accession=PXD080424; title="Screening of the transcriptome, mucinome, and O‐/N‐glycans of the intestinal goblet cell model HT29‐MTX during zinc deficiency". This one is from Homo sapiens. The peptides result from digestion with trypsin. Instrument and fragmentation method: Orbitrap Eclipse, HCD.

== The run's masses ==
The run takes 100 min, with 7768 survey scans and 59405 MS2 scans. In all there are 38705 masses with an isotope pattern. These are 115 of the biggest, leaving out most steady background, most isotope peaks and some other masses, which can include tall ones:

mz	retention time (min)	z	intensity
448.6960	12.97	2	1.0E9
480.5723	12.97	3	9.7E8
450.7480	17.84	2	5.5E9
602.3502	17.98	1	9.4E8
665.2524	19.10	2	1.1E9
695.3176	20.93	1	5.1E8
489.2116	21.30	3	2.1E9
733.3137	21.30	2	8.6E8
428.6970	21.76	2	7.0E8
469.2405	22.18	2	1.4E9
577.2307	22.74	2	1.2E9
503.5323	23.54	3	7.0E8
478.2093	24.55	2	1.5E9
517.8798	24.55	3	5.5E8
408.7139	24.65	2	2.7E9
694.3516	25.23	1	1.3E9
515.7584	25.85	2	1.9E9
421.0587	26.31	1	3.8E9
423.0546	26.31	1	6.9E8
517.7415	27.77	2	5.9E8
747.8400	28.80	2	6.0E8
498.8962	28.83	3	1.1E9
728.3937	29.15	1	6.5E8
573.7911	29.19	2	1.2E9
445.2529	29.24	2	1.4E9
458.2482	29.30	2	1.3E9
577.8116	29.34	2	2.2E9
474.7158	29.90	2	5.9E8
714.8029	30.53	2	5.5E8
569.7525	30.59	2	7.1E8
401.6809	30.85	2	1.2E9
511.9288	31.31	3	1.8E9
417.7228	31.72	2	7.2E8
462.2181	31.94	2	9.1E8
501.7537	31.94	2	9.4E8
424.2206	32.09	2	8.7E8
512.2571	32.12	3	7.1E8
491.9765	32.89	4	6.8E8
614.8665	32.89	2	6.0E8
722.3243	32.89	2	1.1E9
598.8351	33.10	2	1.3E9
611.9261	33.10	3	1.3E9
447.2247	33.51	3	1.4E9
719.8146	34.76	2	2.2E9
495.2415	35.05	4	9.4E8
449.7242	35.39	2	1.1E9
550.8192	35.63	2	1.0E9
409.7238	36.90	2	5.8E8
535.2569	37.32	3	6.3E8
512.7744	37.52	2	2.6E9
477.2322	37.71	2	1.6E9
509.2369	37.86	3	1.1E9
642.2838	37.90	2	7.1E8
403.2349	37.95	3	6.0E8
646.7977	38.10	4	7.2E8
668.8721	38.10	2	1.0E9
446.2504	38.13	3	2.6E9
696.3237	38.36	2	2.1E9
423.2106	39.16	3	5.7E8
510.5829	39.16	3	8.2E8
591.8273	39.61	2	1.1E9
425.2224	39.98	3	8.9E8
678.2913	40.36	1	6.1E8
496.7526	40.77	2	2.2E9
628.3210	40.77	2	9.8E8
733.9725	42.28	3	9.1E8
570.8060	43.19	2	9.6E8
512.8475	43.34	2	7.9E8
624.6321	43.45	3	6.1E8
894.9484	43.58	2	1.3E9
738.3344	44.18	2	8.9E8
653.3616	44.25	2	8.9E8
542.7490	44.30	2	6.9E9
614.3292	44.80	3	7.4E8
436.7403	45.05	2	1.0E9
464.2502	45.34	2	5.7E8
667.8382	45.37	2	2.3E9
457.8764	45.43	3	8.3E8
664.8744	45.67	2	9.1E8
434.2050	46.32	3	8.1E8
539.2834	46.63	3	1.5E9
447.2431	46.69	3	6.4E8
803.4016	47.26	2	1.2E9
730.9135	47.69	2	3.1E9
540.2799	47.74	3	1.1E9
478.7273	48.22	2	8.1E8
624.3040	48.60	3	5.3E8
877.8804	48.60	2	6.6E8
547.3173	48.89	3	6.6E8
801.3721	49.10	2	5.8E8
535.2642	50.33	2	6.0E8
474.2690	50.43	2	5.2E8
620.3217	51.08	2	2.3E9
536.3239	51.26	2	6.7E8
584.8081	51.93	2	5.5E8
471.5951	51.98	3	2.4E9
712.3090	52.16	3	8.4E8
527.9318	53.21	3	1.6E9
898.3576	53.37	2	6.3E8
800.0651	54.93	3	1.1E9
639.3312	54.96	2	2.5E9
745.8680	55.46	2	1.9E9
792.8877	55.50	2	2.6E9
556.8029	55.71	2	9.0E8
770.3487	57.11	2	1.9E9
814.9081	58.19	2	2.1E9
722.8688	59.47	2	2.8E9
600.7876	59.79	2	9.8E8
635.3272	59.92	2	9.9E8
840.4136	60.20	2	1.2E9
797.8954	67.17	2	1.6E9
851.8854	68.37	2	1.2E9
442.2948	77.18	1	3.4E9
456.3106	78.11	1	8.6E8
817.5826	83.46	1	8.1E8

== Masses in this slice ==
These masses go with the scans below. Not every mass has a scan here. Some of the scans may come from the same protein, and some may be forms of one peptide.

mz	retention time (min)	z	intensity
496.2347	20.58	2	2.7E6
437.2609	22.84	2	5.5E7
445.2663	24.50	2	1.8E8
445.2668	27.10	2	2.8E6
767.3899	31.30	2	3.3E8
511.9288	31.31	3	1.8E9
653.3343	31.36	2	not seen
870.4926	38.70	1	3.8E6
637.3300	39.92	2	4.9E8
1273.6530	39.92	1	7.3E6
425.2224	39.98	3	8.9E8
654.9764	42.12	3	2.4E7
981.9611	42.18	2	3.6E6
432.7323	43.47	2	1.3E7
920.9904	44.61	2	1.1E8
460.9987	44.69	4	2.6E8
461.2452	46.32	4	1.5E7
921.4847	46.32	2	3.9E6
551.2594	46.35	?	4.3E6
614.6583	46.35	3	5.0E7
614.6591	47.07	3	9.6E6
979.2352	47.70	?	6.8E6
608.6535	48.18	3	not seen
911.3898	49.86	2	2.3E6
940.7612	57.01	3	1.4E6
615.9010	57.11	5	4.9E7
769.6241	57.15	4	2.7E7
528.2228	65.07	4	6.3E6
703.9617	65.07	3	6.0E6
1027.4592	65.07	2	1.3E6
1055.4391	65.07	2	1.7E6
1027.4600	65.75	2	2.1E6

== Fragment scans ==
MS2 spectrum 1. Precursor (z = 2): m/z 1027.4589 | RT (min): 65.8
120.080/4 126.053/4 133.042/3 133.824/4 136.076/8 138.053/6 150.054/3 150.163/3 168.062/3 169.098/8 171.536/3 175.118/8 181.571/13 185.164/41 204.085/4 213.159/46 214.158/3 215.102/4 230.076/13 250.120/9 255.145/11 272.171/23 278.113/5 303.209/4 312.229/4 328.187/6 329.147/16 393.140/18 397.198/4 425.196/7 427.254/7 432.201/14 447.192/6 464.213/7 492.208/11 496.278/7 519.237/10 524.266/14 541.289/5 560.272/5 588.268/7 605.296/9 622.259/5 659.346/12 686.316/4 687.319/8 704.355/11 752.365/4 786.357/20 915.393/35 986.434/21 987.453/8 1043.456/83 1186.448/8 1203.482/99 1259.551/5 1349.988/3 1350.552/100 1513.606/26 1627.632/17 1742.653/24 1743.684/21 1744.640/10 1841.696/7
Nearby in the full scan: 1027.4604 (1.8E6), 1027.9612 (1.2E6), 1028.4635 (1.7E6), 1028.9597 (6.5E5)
Explained peaks:
y1 175.118
y2 272.171
y3 432.201
y4 519.237
y7 786.357
y8 915.393
y9 986.434
y10 1043.456
y11 1203.482
y12 1350.552
y13 1513.606
y14 1627.632
b2 213.159
b3 312.229
b4 427.254
b5 541.289
b6 704.355
y2-17 255.145
y11-17 1186.448
b5-17 524.266
a2 185.164
int(VD) 215.102
int(DN) 230.076
int(NY) 278.113
int(LVD) 328.187
int(VDN) 329.147
int(DNY) 393.140
int(VDNY) 492.208
F immonium 120.080
C(cam) immonium 133.042
Y immonium 136.076
Interpretation: VLVDNYFC[Carbamidomethyl]GAED[Dehydrated]GLSC[Carbamidomethyl]PR
Conf.: 85%
Protein: Mucin-5AC (MUC5AC, P98088)

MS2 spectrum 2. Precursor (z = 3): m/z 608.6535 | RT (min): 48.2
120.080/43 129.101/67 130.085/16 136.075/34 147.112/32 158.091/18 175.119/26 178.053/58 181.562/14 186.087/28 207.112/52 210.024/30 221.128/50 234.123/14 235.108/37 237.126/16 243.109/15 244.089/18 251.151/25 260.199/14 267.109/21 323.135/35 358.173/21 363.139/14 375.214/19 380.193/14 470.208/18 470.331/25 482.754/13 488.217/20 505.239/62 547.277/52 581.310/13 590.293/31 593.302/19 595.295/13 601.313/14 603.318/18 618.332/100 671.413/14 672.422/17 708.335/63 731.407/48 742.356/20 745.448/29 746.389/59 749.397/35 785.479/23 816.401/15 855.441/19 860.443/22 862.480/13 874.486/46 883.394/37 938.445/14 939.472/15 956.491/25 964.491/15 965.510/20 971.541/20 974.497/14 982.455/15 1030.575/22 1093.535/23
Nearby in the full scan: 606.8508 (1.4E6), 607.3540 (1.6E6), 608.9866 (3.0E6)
Explained peaks:
y1 147.112
y3 358.173
y4 505.239
y5 618.332
y6 731.407
y7 860.443
y8 974.497
b7^2 375.214
b9 964.491
b9^2 482.754
b10 1093.535
b10^2 547.277
y1-18 129.101
y1-17 130.085
y4-17 488.217
y8-18 956.491
b5-18^2 251.151
b11-17^2 595.295
F immonium 120.080
Interpretation: KPVHGVMTNEIIFN[Ammonia-loss]NK
Conf.: 35%
Alternative assignments: KPVHGVMTNEIIFNN[Ammonia-loss]K, probability 35%
Localization is not certain.
Protein: Mucin-5AC (MUC5AC, P98088), if the peptide is right

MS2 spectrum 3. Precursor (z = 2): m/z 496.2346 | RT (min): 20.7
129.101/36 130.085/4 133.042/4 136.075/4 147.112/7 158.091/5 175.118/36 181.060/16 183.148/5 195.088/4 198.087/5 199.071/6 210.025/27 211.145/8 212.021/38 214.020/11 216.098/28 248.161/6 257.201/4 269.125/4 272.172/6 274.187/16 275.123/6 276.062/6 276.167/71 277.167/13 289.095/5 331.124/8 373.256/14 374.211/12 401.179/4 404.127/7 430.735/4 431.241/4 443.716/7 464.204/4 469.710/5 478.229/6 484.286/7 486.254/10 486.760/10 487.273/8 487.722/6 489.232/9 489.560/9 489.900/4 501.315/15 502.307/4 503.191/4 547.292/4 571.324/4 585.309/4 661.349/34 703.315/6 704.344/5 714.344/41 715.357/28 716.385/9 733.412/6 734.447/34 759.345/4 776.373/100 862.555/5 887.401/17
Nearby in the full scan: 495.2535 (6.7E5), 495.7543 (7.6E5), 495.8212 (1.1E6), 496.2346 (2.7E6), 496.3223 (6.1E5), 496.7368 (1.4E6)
Explained peaks:
y1 175.118
y2 274.187
y3 373.256
y4 501.315
y5 661.349
y6 776.373
b2 216.098
b3 331.124
y1-17 158.091
y4-17 484.286
y6-17 759.345
y7-17 887.401
y7-18^2 443.716
b2-18 198.087
b2-17 199.071
prec-17^2 487.722
int(DC[Carbamidomethyl]QV) 503.191
C(cam) immonium 133.042
Interpretation: SQDC[Carbamidomethyl]QVVR
Conf.: 99%
Protein: Mucin-5AC (MUC5AC, P98088)

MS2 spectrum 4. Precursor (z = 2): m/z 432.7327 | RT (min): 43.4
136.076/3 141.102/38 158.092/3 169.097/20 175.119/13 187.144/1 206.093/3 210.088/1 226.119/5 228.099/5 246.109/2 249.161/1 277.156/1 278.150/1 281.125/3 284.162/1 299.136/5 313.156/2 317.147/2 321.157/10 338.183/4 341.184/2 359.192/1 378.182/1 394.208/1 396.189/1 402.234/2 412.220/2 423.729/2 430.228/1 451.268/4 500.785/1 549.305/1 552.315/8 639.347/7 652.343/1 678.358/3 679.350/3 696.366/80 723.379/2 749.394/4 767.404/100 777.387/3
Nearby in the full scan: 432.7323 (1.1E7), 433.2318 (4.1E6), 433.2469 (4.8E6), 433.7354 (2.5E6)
Explained peaks:
y1 175.119
y2 338.183
y3 451.268
y4 552.315
y5 639.347
y6 696.366
y7 767.404
b2 169.097
b3 226.119
y1-17 158.092
y2-17 321.157
y6-18 678.358
y7-18 749.394
b5-18 396.189
a2 141.102
prec-18^2 423.729
int(GST-18) 228.099
int(GST) 246.109
int(IY-28) 249.161
int(IY) 277.156
int(AGST) 317.147
int(GSTI) 359.192
Y immonium 136.076
Interpretation: PAGSTIYR
Conf.: 99%
Protein: Mucin-5AC (MUC5AC, P98088)

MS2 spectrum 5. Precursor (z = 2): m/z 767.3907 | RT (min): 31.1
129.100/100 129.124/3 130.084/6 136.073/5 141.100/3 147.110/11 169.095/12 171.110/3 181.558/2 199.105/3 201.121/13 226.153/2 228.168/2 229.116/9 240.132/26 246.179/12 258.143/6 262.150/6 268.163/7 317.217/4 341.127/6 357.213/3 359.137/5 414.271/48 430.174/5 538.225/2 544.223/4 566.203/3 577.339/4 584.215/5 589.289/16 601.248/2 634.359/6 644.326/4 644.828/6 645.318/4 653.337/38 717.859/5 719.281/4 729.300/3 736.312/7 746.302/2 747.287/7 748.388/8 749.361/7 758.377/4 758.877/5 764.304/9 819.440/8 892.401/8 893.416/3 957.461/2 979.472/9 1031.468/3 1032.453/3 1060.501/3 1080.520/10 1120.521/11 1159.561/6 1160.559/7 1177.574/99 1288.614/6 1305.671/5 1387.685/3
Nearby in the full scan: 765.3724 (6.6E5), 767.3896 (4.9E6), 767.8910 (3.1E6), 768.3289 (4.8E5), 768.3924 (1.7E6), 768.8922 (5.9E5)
Explained peaks:
y1 147.110
y2 246.179
y3 317.217
y4 414.271
y5 577.339
y6 634.359
y7 748.388
y8 819.440
y9 979.472
y10 1080.520
y11 1177.574
y11^2 589.289
y12 1305.671
y12^2 653.337
y13^2 717.859
b2 229.116
b3 357.213
b9 957.461
b10 1120.521
b12 1288.614
b13 1387.685
y1-17 130.084
y11-18 1159.561
y11-17 1160.559
y12-18^2 644.326
y12-17^2 644.828
a2 201.121
prec-18^2 758.377
prec-17^2 758.877
int(PTC[Carbamidomethyl]A) 430.174
int(PTC[Carbamidomethyl]AN) 544.223
Y immonium 136.073
Interpretation: VEKPTC[Carbamidomethyl]ANGYPAVK
Conf.: 99%
Protein: Mucin-5AC (MUC5AC, P98088)

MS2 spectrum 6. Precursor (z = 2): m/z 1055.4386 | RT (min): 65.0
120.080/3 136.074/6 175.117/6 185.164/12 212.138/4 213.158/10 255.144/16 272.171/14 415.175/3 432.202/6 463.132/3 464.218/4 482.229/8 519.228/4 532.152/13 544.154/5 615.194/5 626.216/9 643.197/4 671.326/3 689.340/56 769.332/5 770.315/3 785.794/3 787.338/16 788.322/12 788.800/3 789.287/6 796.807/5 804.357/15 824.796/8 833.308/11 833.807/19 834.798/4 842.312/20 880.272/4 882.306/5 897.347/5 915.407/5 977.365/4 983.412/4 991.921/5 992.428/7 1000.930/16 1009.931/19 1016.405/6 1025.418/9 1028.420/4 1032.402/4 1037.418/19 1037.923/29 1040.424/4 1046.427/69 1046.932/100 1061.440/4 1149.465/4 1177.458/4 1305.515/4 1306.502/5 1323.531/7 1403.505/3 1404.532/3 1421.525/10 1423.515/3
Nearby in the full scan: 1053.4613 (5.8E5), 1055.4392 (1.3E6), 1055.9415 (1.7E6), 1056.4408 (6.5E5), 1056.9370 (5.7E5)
Explained peaks:
y1 175.117
y2 272.171
y3 432.202
y4 519.228
y6 689.340
y7 804.357
y10 1061.440
b2 213.158
b10 1177.458
b11 1306.502
b12 1421.525
y2-17 255.144
y3-17 415.175
y6-18 671.326
y7-17 787.338
y8-18 915.407
b12-18 1403.505
a2 185.164
a10 1149.465
prec-18^2 1046.427
prec-17^2 1046.932
F immonium 120.080
Y immonium 136.074
Interpretation: VLVDNYFC[Carbamidomethyl]GAEDGLSC[Carbamidomethyl]PR with a calcium ion in place of two protons (+37.947 Da) (unlocalised)
Conf.: 40%
Protein: Mucin-5AC (MUC5AC, P98088), if the peptide is right

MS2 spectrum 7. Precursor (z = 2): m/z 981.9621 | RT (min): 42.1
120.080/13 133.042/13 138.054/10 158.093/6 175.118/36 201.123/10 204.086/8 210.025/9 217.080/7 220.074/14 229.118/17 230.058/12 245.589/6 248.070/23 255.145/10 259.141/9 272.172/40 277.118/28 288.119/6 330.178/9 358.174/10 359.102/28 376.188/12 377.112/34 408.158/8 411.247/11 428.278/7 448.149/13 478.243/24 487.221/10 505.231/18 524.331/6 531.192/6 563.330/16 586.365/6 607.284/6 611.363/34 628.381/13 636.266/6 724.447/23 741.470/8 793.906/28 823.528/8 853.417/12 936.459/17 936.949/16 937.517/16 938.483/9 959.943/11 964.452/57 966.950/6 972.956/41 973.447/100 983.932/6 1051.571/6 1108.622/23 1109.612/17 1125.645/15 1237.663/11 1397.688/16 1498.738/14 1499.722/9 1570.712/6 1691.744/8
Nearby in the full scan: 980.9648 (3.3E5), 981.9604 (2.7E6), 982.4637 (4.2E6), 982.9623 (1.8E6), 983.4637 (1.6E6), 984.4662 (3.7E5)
Explained peaks:
y1 175.118
y2 272.172
y3 428.278
y5 628.381
y6 741.470
y10 1125.645
y10^2 563.330
y14^2 793.906
b2 248.070
b3 377.112
b4 448.149
b15 1691.744
y1-17 158.093
y2-17 255.145
y3-17 411.247
y4-17 524.331
y5-17 611.363
y6-17 724.447
y10-17 1108.622
y11-17 1237.663
y12-17 1397.688
y13-17 1498.738
b2-18 230.058
b3-18 359.102
b5-18 531.192
a1 133.042
a2 220.074
prec-18^2 972.956
prec-17^2 973.447
int(IS) 201.123
int(SE) 217.080
int(SEA) 288.119
Interpretation: C[Carbamidomethyl]SEATC[Carbamidomethyl]EGNNVISLRPR
Conf.: 99%
Protein: Mucin-5AC (MUC5AC, P98088)

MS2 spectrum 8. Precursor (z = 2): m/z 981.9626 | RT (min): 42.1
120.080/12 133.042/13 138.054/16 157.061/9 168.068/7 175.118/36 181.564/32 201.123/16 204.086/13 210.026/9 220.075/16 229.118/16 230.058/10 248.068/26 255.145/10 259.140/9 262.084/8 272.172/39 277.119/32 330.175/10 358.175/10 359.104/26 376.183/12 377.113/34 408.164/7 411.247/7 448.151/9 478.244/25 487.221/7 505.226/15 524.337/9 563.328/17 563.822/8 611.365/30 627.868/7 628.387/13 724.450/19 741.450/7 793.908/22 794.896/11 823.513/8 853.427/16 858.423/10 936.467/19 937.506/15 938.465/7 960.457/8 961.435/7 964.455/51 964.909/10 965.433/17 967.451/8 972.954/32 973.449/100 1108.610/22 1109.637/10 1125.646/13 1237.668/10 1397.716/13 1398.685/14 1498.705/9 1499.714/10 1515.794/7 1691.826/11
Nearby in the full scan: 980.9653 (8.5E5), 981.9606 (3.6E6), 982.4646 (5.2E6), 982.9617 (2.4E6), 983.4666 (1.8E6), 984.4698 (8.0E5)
The same precursor as scan 7 and at about the same time. The peaks in common include that scan's b3, b4, y1, y2, y5, y10, y10^2 and y14^2.
Explained peaks:
y1 175.118
y2 272.172
y5 628.387
y10 1125.646
y10^2 563.328
y13 1515.794
y14^2 793.908
y15^2 858.423
b2 248.068
b3 377.113
b4 448.151
y2-17 255.145
y3-17 411.247
y4-17 524.337
y5-17 611.365
y6-17 724.450
y7-17 823.513
y10-17 1108.610
y11-17 1237.668
y12-17 1397.716
b2-18 230.058
b3-18 359.104
a1 133.042
a2 220.075
prec-18^2 972.954
prec-17^2 973.449
int(IS) 201.123
int(TC[Carbamidomethyl]) 262.084
Interpretation: C[Carbamidomethyl]SEATC[Carbamidomethyl]EGNNVISLRPR
Conf.: 90%
Protein: Mucin-5AC (MUC5AC, P98088)

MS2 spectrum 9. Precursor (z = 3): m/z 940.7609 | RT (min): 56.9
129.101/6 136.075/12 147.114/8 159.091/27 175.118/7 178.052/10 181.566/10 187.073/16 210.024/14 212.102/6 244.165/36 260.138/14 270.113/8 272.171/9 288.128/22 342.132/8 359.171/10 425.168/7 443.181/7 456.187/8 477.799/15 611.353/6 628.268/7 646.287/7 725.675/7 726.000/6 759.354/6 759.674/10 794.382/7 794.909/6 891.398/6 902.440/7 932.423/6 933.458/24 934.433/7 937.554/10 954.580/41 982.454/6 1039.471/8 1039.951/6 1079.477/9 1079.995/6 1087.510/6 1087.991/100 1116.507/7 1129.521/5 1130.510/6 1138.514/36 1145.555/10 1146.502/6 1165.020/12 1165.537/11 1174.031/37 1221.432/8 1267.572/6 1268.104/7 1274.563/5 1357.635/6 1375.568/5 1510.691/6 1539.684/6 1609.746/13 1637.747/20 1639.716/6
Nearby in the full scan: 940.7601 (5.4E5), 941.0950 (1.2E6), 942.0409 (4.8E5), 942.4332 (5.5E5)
Explained peaks:
y1 175.118
y2 272.171
y8 954.580
y8^2 477.799
y16^2 902.440
y17^2 982.454
y18^2 1039.471
y19^2 1087.991
y20^2 1138.514
y21^2 1174.031
b2 187.073
b6 646.287
y5-17 611.353
y8-17 937.554
y19-17^2 1079.477
y20-18^2 1129.521
y21-18^2 1165.020
y21-17^2 1165.537
b3-18 270.113
b4-18 456.187
b6-18 628.268
int(PN) 212.102
int(TWA) 359.171
W immonium 159.091
Interpretation: GETWATPNC[Carbamidomethyl]SEATC[Carbamidomethyl]EGN[Deamidated]NVISLRPR
Conf.: 90%
Protein: Mucin-5AC (MUC5AC, P98088)

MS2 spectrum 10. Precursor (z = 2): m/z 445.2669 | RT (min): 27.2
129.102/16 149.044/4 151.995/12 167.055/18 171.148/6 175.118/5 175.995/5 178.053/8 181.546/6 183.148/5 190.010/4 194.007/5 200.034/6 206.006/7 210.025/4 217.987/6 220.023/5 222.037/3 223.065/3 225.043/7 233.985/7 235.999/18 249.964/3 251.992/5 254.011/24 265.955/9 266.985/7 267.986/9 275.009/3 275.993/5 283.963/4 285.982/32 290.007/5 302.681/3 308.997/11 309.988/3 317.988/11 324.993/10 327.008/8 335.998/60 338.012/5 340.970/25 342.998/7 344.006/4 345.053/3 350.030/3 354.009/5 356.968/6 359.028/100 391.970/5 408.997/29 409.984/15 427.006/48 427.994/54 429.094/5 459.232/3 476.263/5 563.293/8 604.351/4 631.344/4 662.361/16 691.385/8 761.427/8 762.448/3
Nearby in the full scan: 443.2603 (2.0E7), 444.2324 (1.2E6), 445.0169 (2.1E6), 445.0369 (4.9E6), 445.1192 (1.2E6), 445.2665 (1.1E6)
Explained peaks:
y1 175.118
y4 476.263
y5 563.293
y6 662.361
y7 761.427
y4-17 459.232
Interpretation: KVVSPGFR
Conf.: 90%
Protein: Mucin-5AC (MUC5AC, P98088)

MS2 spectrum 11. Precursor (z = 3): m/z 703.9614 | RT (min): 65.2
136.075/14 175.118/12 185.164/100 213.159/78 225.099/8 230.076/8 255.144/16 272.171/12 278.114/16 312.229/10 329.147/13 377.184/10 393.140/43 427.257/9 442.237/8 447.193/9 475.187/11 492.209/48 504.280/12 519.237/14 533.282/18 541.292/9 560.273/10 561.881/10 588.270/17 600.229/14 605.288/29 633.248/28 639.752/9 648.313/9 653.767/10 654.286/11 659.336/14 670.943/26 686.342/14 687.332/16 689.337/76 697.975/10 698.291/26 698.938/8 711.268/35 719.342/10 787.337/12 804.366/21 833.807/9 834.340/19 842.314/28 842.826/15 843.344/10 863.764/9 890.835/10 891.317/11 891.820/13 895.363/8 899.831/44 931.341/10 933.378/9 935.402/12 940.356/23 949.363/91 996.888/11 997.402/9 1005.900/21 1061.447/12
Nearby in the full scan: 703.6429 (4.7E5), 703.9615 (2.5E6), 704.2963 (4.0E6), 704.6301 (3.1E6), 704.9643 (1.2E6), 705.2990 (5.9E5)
Against scan 1, this peptide measures about 55.96 Da heavier. Shared peaks include scan 1's b2, b3, b4, b5, y1, y2 and y4.
Explained peaks:
y1 175.118
y2 272.171
y4 519.237
y6 689.337
y7 804.366
y14^2 842.314
y15^2 899.831
y16^2 949.363
y16^3 633.248
y17^2 1005.900
b2 213.159
b3 312.229
b4 427.257
b5 541.292
y2-17 255.144
y7-17 787.337
y14-17^2 833.807
y15-18^2 890.835
y15-17^2 891.317
y16-18^2 940.356
y17-18^2 996.888
y17-17^2 997.402
b6-18 686.342
b6-17 687.332
a2 185.164
prec-17^3 698.291
int(DN) 230.076
int(NY) 278.114
int(VDN) 329.147
int(DNY) 393.140
int(VDNY) 492.209
Y immonium 136.075
y15-17^2 M+1 891.820
Interpretation: VLVDNYFC[Carbamidomethyl]GAEDGLSC[Carbamidomethyl]PR with a calcium ion in place of two protons (+37.947 Da) (unlocalised)
Conf.: 90%
Protein: Mucin-5AC (MUC5AC, P98088)

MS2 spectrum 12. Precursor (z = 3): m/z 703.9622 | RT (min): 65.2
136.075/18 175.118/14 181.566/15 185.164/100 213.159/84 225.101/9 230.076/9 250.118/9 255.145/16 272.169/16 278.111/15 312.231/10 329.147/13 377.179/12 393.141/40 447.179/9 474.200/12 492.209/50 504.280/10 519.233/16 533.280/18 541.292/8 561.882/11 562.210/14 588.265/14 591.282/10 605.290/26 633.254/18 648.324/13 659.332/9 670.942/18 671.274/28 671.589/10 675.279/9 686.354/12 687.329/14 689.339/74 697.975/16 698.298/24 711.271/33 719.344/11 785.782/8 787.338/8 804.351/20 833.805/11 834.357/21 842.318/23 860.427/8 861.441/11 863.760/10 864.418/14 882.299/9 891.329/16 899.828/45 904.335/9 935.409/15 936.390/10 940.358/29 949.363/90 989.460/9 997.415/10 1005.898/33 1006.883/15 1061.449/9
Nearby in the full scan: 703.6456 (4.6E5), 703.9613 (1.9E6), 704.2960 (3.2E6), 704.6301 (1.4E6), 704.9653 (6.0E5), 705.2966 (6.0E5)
Explained peaks: -
Interpretation: none found

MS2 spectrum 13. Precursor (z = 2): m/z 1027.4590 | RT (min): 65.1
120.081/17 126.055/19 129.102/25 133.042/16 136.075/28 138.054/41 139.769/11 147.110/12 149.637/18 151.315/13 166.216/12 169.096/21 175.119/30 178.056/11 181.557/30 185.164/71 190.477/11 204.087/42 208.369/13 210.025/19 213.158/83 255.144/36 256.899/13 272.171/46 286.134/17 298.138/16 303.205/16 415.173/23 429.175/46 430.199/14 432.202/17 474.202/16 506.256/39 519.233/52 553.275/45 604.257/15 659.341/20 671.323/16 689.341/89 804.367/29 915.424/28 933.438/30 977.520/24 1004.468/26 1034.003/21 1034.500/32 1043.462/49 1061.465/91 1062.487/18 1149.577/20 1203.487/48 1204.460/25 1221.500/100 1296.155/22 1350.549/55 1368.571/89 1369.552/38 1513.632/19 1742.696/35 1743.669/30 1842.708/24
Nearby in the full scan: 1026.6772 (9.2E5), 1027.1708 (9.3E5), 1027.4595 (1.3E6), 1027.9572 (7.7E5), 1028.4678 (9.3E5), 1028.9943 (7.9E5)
Explained peaks: -
Interpretation: no reliable match

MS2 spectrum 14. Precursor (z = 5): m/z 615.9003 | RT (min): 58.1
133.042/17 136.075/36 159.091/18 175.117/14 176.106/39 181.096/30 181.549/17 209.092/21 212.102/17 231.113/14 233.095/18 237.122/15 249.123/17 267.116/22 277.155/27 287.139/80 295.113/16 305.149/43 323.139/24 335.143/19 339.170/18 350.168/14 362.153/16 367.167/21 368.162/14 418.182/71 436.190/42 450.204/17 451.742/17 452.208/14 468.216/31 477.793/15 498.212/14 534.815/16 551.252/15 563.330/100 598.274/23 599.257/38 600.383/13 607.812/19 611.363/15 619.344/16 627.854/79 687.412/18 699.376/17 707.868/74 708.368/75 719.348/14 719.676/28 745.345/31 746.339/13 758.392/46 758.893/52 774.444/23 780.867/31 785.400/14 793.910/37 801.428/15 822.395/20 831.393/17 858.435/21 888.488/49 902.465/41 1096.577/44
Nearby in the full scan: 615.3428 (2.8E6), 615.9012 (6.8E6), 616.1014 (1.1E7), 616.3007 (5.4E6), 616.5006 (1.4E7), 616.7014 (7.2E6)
Against scan 8, this peptide measures about 1112.55 Da heavier. Recurring here: scan 8's y1, y10^2, y14^2 and y15^2.
Explained peaks:
y1 175.117
y8^2 477.793
y9^2 534.815
y10^2 563.330
y11^2 627.854
y12^2 707.868
y13^2 758.392
y14^2 793.910
y15^2 858.435
b7 801.428
b8 902.465
b8^2 451.742
b13^2 745.345
b14^2 780.867
b15^2 831.393
y5-17 611.363
y11-17^2 619.344
y14-17^2 785.400
W immonium 159.091
y12^2 M+1 708.368
y13^2 M+1 758.893
Interpretation: KKGETWATPNC[Carbamidomethyl]SEATC[Carbamidomethyl]EGNNVISLRPR
Conf.: 90%
Protein: Mucin-5AC (MUC5AC, P98088)

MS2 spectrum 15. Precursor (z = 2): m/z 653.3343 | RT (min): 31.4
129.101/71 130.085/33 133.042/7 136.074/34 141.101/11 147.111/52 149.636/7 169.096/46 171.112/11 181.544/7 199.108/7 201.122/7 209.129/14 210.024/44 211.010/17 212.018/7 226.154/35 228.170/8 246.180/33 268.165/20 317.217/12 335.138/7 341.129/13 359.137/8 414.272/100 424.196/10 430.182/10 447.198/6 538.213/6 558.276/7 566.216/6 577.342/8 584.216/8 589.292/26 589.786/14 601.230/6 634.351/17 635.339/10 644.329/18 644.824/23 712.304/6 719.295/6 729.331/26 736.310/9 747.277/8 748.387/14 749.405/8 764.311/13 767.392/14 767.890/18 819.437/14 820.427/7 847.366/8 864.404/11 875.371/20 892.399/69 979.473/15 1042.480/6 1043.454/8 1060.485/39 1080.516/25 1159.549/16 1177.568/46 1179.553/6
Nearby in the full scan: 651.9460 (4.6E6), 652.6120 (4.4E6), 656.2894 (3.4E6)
Relative to scan 5, the neutral mass is about 228.11 Da lighter. Shared peaks include that scan's y5, y6, y7, y8, y9, y10, y11 and y11^2. Shifted by that mass: that scan's b10 to 892.399 (b8 here), b12 to 1060.485 (b10 here), b13 to 1159.549 (b11 here).
Explained peaks:
y1 147.111
y2 246.180
y3 317.217
y4 414.272
y5 577.342
y6 634.351
y7 748.387
y8 819.437
y9 979.473
y10 1080.516
y11 1177.568
y11^2 589.292
b2 226.154
b5 558.276
b7 729.331
b8 892.399
b10 1060.485
b11 1159.549
y1-18 129.101
y1-17 130.085
y2-18 228.170
b2-17 209.129
b7-17 712.304
b8-17 875.371
b10-18 1042.480
b10-17 1043.454
a8 864.404
prec-18^2 644.329
prec-17^2 644.824
int(PA-28) 141.101
int(PA) 169.096
int(AV) 171.112
int(PT) 199.108
int(PAV) 268.165
int(PTC[Carbamidomethyl]-18) 341.129
int(PTC[Carbamidomethyl]) 359.137
C(cam) immonium 133.042
Y immonium 136.074
Interpretation: KPTC[Carbamidomethyl]ANGYPAVK
Conf.: 99%
Protein: Mucin-5AC (MUC5AC, P98088)

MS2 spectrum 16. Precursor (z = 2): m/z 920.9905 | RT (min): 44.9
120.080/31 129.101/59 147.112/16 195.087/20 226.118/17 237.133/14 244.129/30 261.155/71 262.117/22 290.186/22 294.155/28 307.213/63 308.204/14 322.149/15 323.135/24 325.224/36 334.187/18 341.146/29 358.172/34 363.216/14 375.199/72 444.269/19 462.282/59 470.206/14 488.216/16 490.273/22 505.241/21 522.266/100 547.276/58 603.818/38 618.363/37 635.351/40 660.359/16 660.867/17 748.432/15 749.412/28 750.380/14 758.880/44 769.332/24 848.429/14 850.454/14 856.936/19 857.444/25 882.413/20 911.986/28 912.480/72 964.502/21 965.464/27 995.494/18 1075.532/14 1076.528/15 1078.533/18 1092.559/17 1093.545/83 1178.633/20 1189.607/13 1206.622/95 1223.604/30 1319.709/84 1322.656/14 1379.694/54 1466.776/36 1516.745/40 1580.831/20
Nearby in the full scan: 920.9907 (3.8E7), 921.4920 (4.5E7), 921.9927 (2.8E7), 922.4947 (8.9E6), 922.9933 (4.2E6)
Explained peaks:
y1 147.112
y2 261.155
y3 375.199
y4 522.266
y5 635.351
y6 748.432
y9 1092.559
y10 1223.604
y12 1379.694
y13 1516.745
y13^2 758.880
y15^2 856.936
b3 325.224
b4 462.282
b6 618.363
b7 749.412
b8 850.454
b9 964.502
b10 1093.545
b10^2 547.276
b11 1206.622
b11^2 603.818
b12 1319.709
b12^2 660.359
b13 1466.776
b14 1580.831
y1-18 129.101
y2-17 244.129
y3-17 358.172
y4-17 505.241
y15-17^2 848.429
b3-18 307.213
b4-18 444.269
b10-18 1075.532
b10-17 1076.528
b11-17 1189.607
a11 1178.633
prec-18^2 911.986
prec-17^2 912.480
int(HG) 195.087
int(VH) 237.133
int(FN) 262.117
int(VHG) 294.155
int(PVH) 334.187
int(PVHGV) 490.273
F immonium 120.080
y15^2 M+1 857.444
Interpretation: KPVHGVMTNEIIFNNK
Conf.: 99%
Protein: Mucin-5AC (MUC5AC, P98088)

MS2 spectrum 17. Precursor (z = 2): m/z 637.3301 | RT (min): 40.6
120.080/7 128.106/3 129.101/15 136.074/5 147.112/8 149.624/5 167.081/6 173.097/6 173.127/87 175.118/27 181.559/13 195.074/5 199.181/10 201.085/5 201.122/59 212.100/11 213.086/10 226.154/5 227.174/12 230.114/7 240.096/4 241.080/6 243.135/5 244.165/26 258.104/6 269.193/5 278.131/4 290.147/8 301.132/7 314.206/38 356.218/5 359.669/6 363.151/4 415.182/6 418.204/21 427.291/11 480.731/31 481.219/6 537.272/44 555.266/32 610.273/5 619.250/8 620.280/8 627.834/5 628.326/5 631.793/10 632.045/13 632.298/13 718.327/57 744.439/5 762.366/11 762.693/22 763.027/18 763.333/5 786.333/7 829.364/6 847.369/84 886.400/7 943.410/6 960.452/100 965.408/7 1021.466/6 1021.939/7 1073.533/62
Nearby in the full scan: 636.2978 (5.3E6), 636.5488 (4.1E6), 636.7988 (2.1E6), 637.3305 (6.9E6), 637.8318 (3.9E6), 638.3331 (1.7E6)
Explained peaks:
y1 175.118
y2 290.147
y3 418.204
y4 555.266
y5 718.327
y5^2 359.669
y6 847.369
y7 960.452
y7^2 480.731
y8 1073.533
y8^2 537.272
b2 201.122
b3 314.206
b4 427.291
y6-18 829.364
y6-18^2 415.182
y7-17 943.410
a2 173.127
prec-18^2 628.326
int(II-28) 199.181
int(II) 227.174
int(LE) 243.135
int(ILE) 356.218
Y immonium 136.074
Interpretation: SIILEYHQDR
Conf.: 99%
Protein: Mucin-5AC (MUC5AC, P98088)

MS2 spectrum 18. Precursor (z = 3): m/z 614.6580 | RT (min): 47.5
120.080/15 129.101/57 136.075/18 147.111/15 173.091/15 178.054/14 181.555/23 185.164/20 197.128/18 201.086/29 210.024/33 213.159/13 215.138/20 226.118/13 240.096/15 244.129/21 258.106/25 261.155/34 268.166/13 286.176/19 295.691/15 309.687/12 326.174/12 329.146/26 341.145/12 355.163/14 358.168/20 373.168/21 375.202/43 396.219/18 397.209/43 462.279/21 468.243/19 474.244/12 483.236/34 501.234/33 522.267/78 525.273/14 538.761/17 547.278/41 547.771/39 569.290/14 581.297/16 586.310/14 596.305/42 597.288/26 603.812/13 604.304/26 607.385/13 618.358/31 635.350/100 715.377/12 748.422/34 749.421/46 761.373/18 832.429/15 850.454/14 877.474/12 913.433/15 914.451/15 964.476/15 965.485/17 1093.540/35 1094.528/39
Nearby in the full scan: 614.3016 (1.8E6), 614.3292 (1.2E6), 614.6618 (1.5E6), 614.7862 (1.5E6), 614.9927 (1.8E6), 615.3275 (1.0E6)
Compared with scan 16, this peptide measures about 0.99 Da heavier. Recurring here: that scan's b7, b8, y1, y2, y3, y4, y5 and y6. Moved by the same mass, divided by the ion's charge: that scan's b9 to 965.485, b10 to 1094.528, b10^2 to 547.771, b11^2 to 604.304, y9 to 1093.540.
Explained peaks:
y1 147.111
y2 261.155
y3 375.202
y4 522.267
y5 635.350
y6 748.422
y7 877.474
y9 1093.540
y9^2 547.278
b4 462.279
b6^2 309.687
b7 749.421
b8 850.454
b9 965.485
b10 1094.528
b10^2 547.771
b11^2 604.304
y1-18 129.101
y2-17 244.129
y3-17 358.168
b9-18^2 474.244
b10-18^2 538.761
int(PV) 197.128
F immonium 120.080
Interpretation: KPVHGVMTN[Deamidated]EIIFNNK
Conf.: 99%
Protein: Mucin-5AC (MUC5AC, P98088)

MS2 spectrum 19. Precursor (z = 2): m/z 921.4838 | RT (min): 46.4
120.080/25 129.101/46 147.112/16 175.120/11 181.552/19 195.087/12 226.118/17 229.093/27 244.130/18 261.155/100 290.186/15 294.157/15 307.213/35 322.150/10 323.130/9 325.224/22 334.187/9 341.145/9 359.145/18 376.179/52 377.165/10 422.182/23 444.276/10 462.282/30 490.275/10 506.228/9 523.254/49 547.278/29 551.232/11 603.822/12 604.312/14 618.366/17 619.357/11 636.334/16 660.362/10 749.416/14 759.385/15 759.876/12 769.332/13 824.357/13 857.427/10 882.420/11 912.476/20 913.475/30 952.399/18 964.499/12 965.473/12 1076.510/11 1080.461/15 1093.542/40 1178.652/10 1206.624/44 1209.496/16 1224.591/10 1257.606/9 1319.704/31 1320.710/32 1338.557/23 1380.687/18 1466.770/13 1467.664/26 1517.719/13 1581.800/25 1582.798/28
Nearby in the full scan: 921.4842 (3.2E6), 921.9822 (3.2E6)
Same neutral mass as scan 18, at another charge. A modification may sit on another residue here, which would move the fragments between the two sites. Shared peaks include that scan's b4, b7, y1 and y2.
Explained peaks:
y1 147.112
y2 261.155
y3 376.179
y4 523.254
y5 636.334
y10 1224.591
y12 1380.687
y13 1517.719
y13^2 759.385
y15^2 857.427
b3 325.224
b4 462.282
b6 618.366
b7 749.416
b9 964.499
b10 1093.542
b10^2 547.278
b11 1206.624
b11^2 603.822
b12 1319.704
b12^2 660.362
b13 1466.770
b14 1581.800
y1-18 129.101
y2-17 244.130
y4-17 506.228
b3-18 307.213
b4-18 444.276
b10-17 1076.510
prec-18^2 912.476
int(HG) 195.087
int(VHG) 294.157
int(PVH) 334.187
int(PVHGV) 490.275
F immonium 120.080
b12 M+1 1320.710
b14 M+1 1582.798
Interpretation: KPVHGVMTNEIIFN[Deamidated]NK
Conf.: 98%
Protein: Mucin-5AC (MUC5AC, P98088)

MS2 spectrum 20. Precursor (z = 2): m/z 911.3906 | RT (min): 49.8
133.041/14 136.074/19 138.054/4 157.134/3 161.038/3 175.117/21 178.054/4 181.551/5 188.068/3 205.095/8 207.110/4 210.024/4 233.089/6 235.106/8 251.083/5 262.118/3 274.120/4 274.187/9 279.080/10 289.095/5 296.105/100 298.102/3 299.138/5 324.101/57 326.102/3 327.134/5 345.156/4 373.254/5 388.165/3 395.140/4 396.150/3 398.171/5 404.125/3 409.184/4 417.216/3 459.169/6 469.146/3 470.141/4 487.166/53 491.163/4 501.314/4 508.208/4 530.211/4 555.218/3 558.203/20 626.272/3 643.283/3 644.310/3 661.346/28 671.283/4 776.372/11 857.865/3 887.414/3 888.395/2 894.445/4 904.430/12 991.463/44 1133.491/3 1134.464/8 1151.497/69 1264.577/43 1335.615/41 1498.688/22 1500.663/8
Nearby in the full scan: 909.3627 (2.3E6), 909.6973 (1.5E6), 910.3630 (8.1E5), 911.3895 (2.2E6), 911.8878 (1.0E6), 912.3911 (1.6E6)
Relative to scan 3, the neutral mass is about 830.31 Da heavier. The peaks in common include scan 3's y1, y2, y3, y4, y5 and y6.
Explained peaks:
y1 175.117
y2 274.187
y3 373.254
y4 501.314
y5 661.346
y6 776.372
y7 904.430
y8 991.463
y9 1151.497
y10 1264.577
y11 1335.615
y12 1498.688
b2 324.101
b3 487.166
b4 558.203
b5 671.283
y7-17 887.414
y9-18 1133.491
y9-17 1134.464
a1 133.041
a2 296.105
a3 459.169
int(YA) 235.106
int(LC[Carbamidomethyl]) 274.120
int(C[Carbamidomethyl]Q) 289.095
int(YY-28) 299.138
int(YY) 327.134
int(C[Carbamidomethyl]QV) 388.165
int(YYA) 398.171
int(QDC[Carbamidomethyl]) 404.125
Y immonium 136.074
Interpretation: C[Carbamidomethyl]YYALC[Carbamidomethyl]SQDC[Carbamidomethyl]QVVR
Conf.: 99%
Protein: Mucin-5AC (MUC5AC, P98088)

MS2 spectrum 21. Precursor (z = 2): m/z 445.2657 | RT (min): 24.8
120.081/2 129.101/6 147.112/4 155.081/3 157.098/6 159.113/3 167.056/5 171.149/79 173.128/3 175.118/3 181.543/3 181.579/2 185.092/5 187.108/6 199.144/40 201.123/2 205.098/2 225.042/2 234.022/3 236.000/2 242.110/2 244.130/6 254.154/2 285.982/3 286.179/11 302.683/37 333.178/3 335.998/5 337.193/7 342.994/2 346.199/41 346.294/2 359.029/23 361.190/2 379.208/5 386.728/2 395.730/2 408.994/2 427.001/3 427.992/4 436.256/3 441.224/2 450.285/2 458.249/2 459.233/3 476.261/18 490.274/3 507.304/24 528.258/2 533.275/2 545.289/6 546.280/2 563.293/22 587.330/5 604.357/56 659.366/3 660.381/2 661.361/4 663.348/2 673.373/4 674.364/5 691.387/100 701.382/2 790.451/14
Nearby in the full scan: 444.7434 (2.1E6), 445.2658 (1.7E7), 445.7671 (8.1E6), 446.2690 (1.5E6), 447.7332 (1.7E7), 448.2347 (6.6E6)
Explained peaks:
y1 147.112
y3 450.285
y4 507.304
y4^2 254.154
y5 604.357
y5^2 302.683
y6 691.387
y6^2 346.199
y7 790.451
y7^2 395.730
b2 199.144
b3 286.179
y1-18 129.101
y4-17 490.274
y6-18 673.373
y6-17 674.364
y6-18^2 337.193
y7-18^2 386.728
a2 171.149
prec-18^2 436.256
int(PG) 155.081
int(SP-28) 157.098
int(VS-28) 159.113
int(SP) 185.092
int(VS) 187.108
int(GF) 205.098
int(PGFR) 458.249
F immonium 120.081
Interpretation: VVSPGFRK
Conf.: 99%
Protein: Mucin-5AC (MUC5AC, P98088)

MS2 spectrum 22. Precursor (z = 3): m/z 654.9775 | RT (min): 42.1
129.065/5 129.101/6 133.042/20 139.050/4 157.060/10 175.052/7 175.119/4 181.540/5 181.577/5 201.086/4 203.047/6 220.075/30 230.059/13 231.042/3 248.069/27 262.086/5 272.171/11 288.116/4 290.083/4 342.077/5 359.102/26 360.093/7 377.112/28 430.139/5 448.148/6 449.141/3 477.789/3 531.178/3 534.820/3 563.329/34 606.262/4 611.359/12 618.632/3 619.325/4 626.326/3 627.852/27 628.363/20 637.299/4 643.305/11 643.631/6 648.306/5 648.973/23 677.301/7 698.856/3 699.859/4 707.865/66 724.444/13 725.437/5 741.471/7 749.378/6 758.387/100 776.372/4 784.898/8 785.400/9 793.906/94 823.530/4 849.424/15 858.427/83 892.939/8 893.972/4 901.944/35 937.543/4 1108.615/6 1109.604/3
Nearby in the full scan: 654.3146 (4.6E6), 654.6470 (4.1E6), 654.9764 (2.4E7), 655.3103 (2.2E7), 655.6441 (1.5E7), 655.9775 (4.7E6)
The same neutral mass as scan 8, in a different charge state and at about the same time. Recurring here: scan 8's b2, b3, b4, y1, y2, y10^2, y14^2 and y15^2.
Explained peaks:
y1 175.119
y2 272.171
y6 741.471
y9^2 534.820
y10^2 563.329
y11^2 627.852
y12^2 707.865
y13^2 758.387
y14^2 793.906
y15^2 858.427
y16^2 901.944
b2 248.069
b3 377.112
b4 448.148
y5-17 611.359
y6-17 724.444
y10-17 1108.615
y12-18^2 698.856
y13-18^2 749.378
y14-18^2 784.898
y14-17^2 785.400
y15-18^2 849.424
y16-18^2 892.939
b2-18 230.059
b3-18 359.102
b4-18 430.139
a1 133.042
a2 220.075
prec-18^3 648.973
int(EA) 201.086
int(TC[Carbamidomethyl]) 262.086
int(SEA) 288.116
int(C[Carbamidomethyl]E) 290.083
Interpretation: C[Carbamidomethyl]SEATC[Carbamidomethyl]EGNNVISLRPR
Conf.: 99%
Protein: Mucin-5AC (MUC5AC, P98088)

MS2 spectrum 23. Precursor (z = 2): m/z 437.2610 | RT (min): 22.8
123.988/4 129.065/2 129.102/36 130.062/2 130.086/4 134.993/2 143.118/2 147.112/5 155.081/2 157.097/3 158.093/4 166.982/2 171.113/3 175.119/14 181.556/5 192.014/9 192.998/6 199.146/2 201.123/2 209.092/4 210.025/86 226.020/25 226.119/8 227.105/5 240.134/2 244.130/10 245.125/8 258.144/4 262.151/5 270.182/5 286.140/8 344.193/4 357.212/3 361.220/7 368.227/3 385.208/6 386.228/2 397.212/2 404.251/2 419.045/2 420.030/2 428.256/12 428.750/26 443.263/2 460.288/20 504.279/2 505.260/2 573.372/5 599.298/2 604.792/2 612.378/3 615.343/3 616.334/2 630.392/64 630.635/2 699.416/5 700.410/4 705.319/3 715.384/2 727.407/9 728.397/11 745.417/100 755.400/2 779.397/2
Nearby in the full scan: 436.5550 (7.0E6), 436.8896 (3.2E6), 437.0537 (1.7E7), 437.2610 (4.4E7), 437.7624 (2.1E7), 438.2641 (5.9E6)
Explained peaks:
y1 175.119
y2 262.151
y3 361.220
y4 460.288
y5 573.372
y6 630.392
y7 745.417
b2 244.130
b6 612.378
y1-17 158.093
y2-17 245.125
y3-17 344.193
y4-17 443.263
y7-18 727.407
y7-17 728.397
b2-18 226.119
b2-17 227.105
b4-17 397.212
prec-18^2 428.256
prec-17^2 428.750
int(GI-28) 143.118
int(GI) 171.113
int(VV) 199.146
int(GIV) 270.182
int(N[Deamidated]GI) 286.140
int(N[Deamidated]GIV) 385.208
Interpretation: KN[Deamidated]GIVVSR
Conf.: 99%
Protein: Mucin-5AC (MUC5AC, P98088)

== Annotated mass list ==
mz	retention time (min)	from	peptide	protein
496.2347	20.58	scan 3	SQDC[Carbamidomethyl]QVVR	MUC5AC
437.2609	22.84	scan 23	KN[Deamidated]GIVVSR	MUC5AC
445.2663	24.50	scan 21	VVSPGFRK	MUC5AC
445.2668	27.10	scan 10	KVVSPGFR	MUC5AC
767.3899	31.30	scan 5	VEKPTC[Carbamidomethyl]ANGYPAVK	MUC5AC
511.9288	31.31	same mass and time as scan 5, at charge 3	VEKPTC[Carbamidomethyl]ANGYPAVK	MUC5AC
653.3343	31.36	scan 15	KPTC[Carbamidomethyl]ANGYPAVK	MUC5AC
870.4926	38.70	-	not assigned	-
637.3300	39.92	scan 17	SIILEYHQDR	MUC5AC
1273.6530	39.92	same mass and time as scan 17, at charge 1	SIILEYHQDR	MUC5AC
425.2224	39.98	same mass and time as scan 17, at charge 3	SIILEYHQDR	MUC5AC
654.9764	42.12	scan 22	C[Carbamidomethyl]SEATC[Carbamidomethyl]EGNNVISLRPR	MUC5AC
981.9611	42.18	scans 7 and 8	C[Carbamidomethyl]SEATC[Carbamidomethyl]EGNNVISLRPR	MUC5AC
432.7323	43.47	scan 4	PAGSTIYR	MUC5AC
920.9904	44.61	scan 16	KPVHGVMTNEIIFNNK	MUC5AC
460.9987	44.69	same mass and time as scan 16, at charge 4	KPVHGVMTNEIIFNNK	MUC5AC
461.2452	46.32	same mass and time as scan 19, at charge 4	KPVHGVMTNEIIFN[Deamidated]NK	MUC5AC
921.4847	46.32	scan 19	KPVHGVMTNEIIFN[Deamidated]NK	MUC5AC
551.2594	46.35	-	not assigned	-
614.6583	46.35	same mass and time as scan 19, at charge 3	KPVHGVMTNEIIFN[Deamidated]NK	MUC5AC
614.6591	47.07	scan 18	KPVHGVMTN[Deamidated]EIIFNNK	MUC5AC
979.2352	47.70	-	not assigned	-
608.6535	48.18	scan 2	KPVHGVMTNEIIFN[Ammonia-loss]NK (only a guess)	MUC5AC, if the peptide is right
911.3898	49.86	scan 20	C[Carbamidomethyl]YYALC[Carbamidomethyl]SQDC[Carbamidomethyl]QVVR	MUC5AC
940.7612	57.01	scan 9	GETWATPNC[Carbamidomethyl]SEATC[Carbamidomethyl]EGN[Deamidated]NVISLRPR	MUC5AC
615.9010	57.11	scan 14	KKGETWATPNC[Carbamidomethyl]SEATC[Carbamidomethyl]EGNNVISLRPR	MUC5AC
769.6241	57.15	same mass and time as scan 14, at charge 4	KKGETWATPNC[Carbamidomethyl]SEATC[Carbamidomethyl]EGNNVISLRPR	MUC5AC
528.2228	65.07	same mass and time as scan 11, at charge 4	VLVDNYFC[Carbamidomethyl]GAEDGLSC[Carbamidomethyl]PR + a calcium ion in place of two protons (+37.947 Da) (site open)	MUC5AC
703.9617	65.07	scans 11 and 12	VLVDNYFC[Carbamidomethyl]GAEDGLSC[Carbamidomethyl]PR and a calcium ion in place of two protons (+37.947 Da), position not fixed by the fragments	MUC5AC
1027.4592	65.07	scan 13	not assigned	-
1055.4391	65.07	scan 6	VLVDNYFC[Carbamidomethyl]GAEDGLSC[Carbamidomethyl]PR with a calcium ion in place of two protons (+37.947 Da) (unlocalised) (only a guess)	MUC5AC, if the peptide is right
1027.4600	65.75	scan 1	VLVDNYFC[Carbamidomethyl]GAED[Dehydrated]GLSC[Carbamidomethyl]PR	MUC5AC

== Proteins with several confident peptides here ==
- Scans 1, 3, 4, 5, 7, 8, 9, 10, 11, 14, 15, 16, 17, 18, 19, 20, 21, 22 and 23: 14 peptides of Mucin-5AC (MUC5AC, P98088). These scans cover residues 4792-4799, 4807-4820, 4860-4886, 4891-4904, 4960-4987 and 4993-5023 of its 5654 residues. Scans 2 and 6 may belong here too.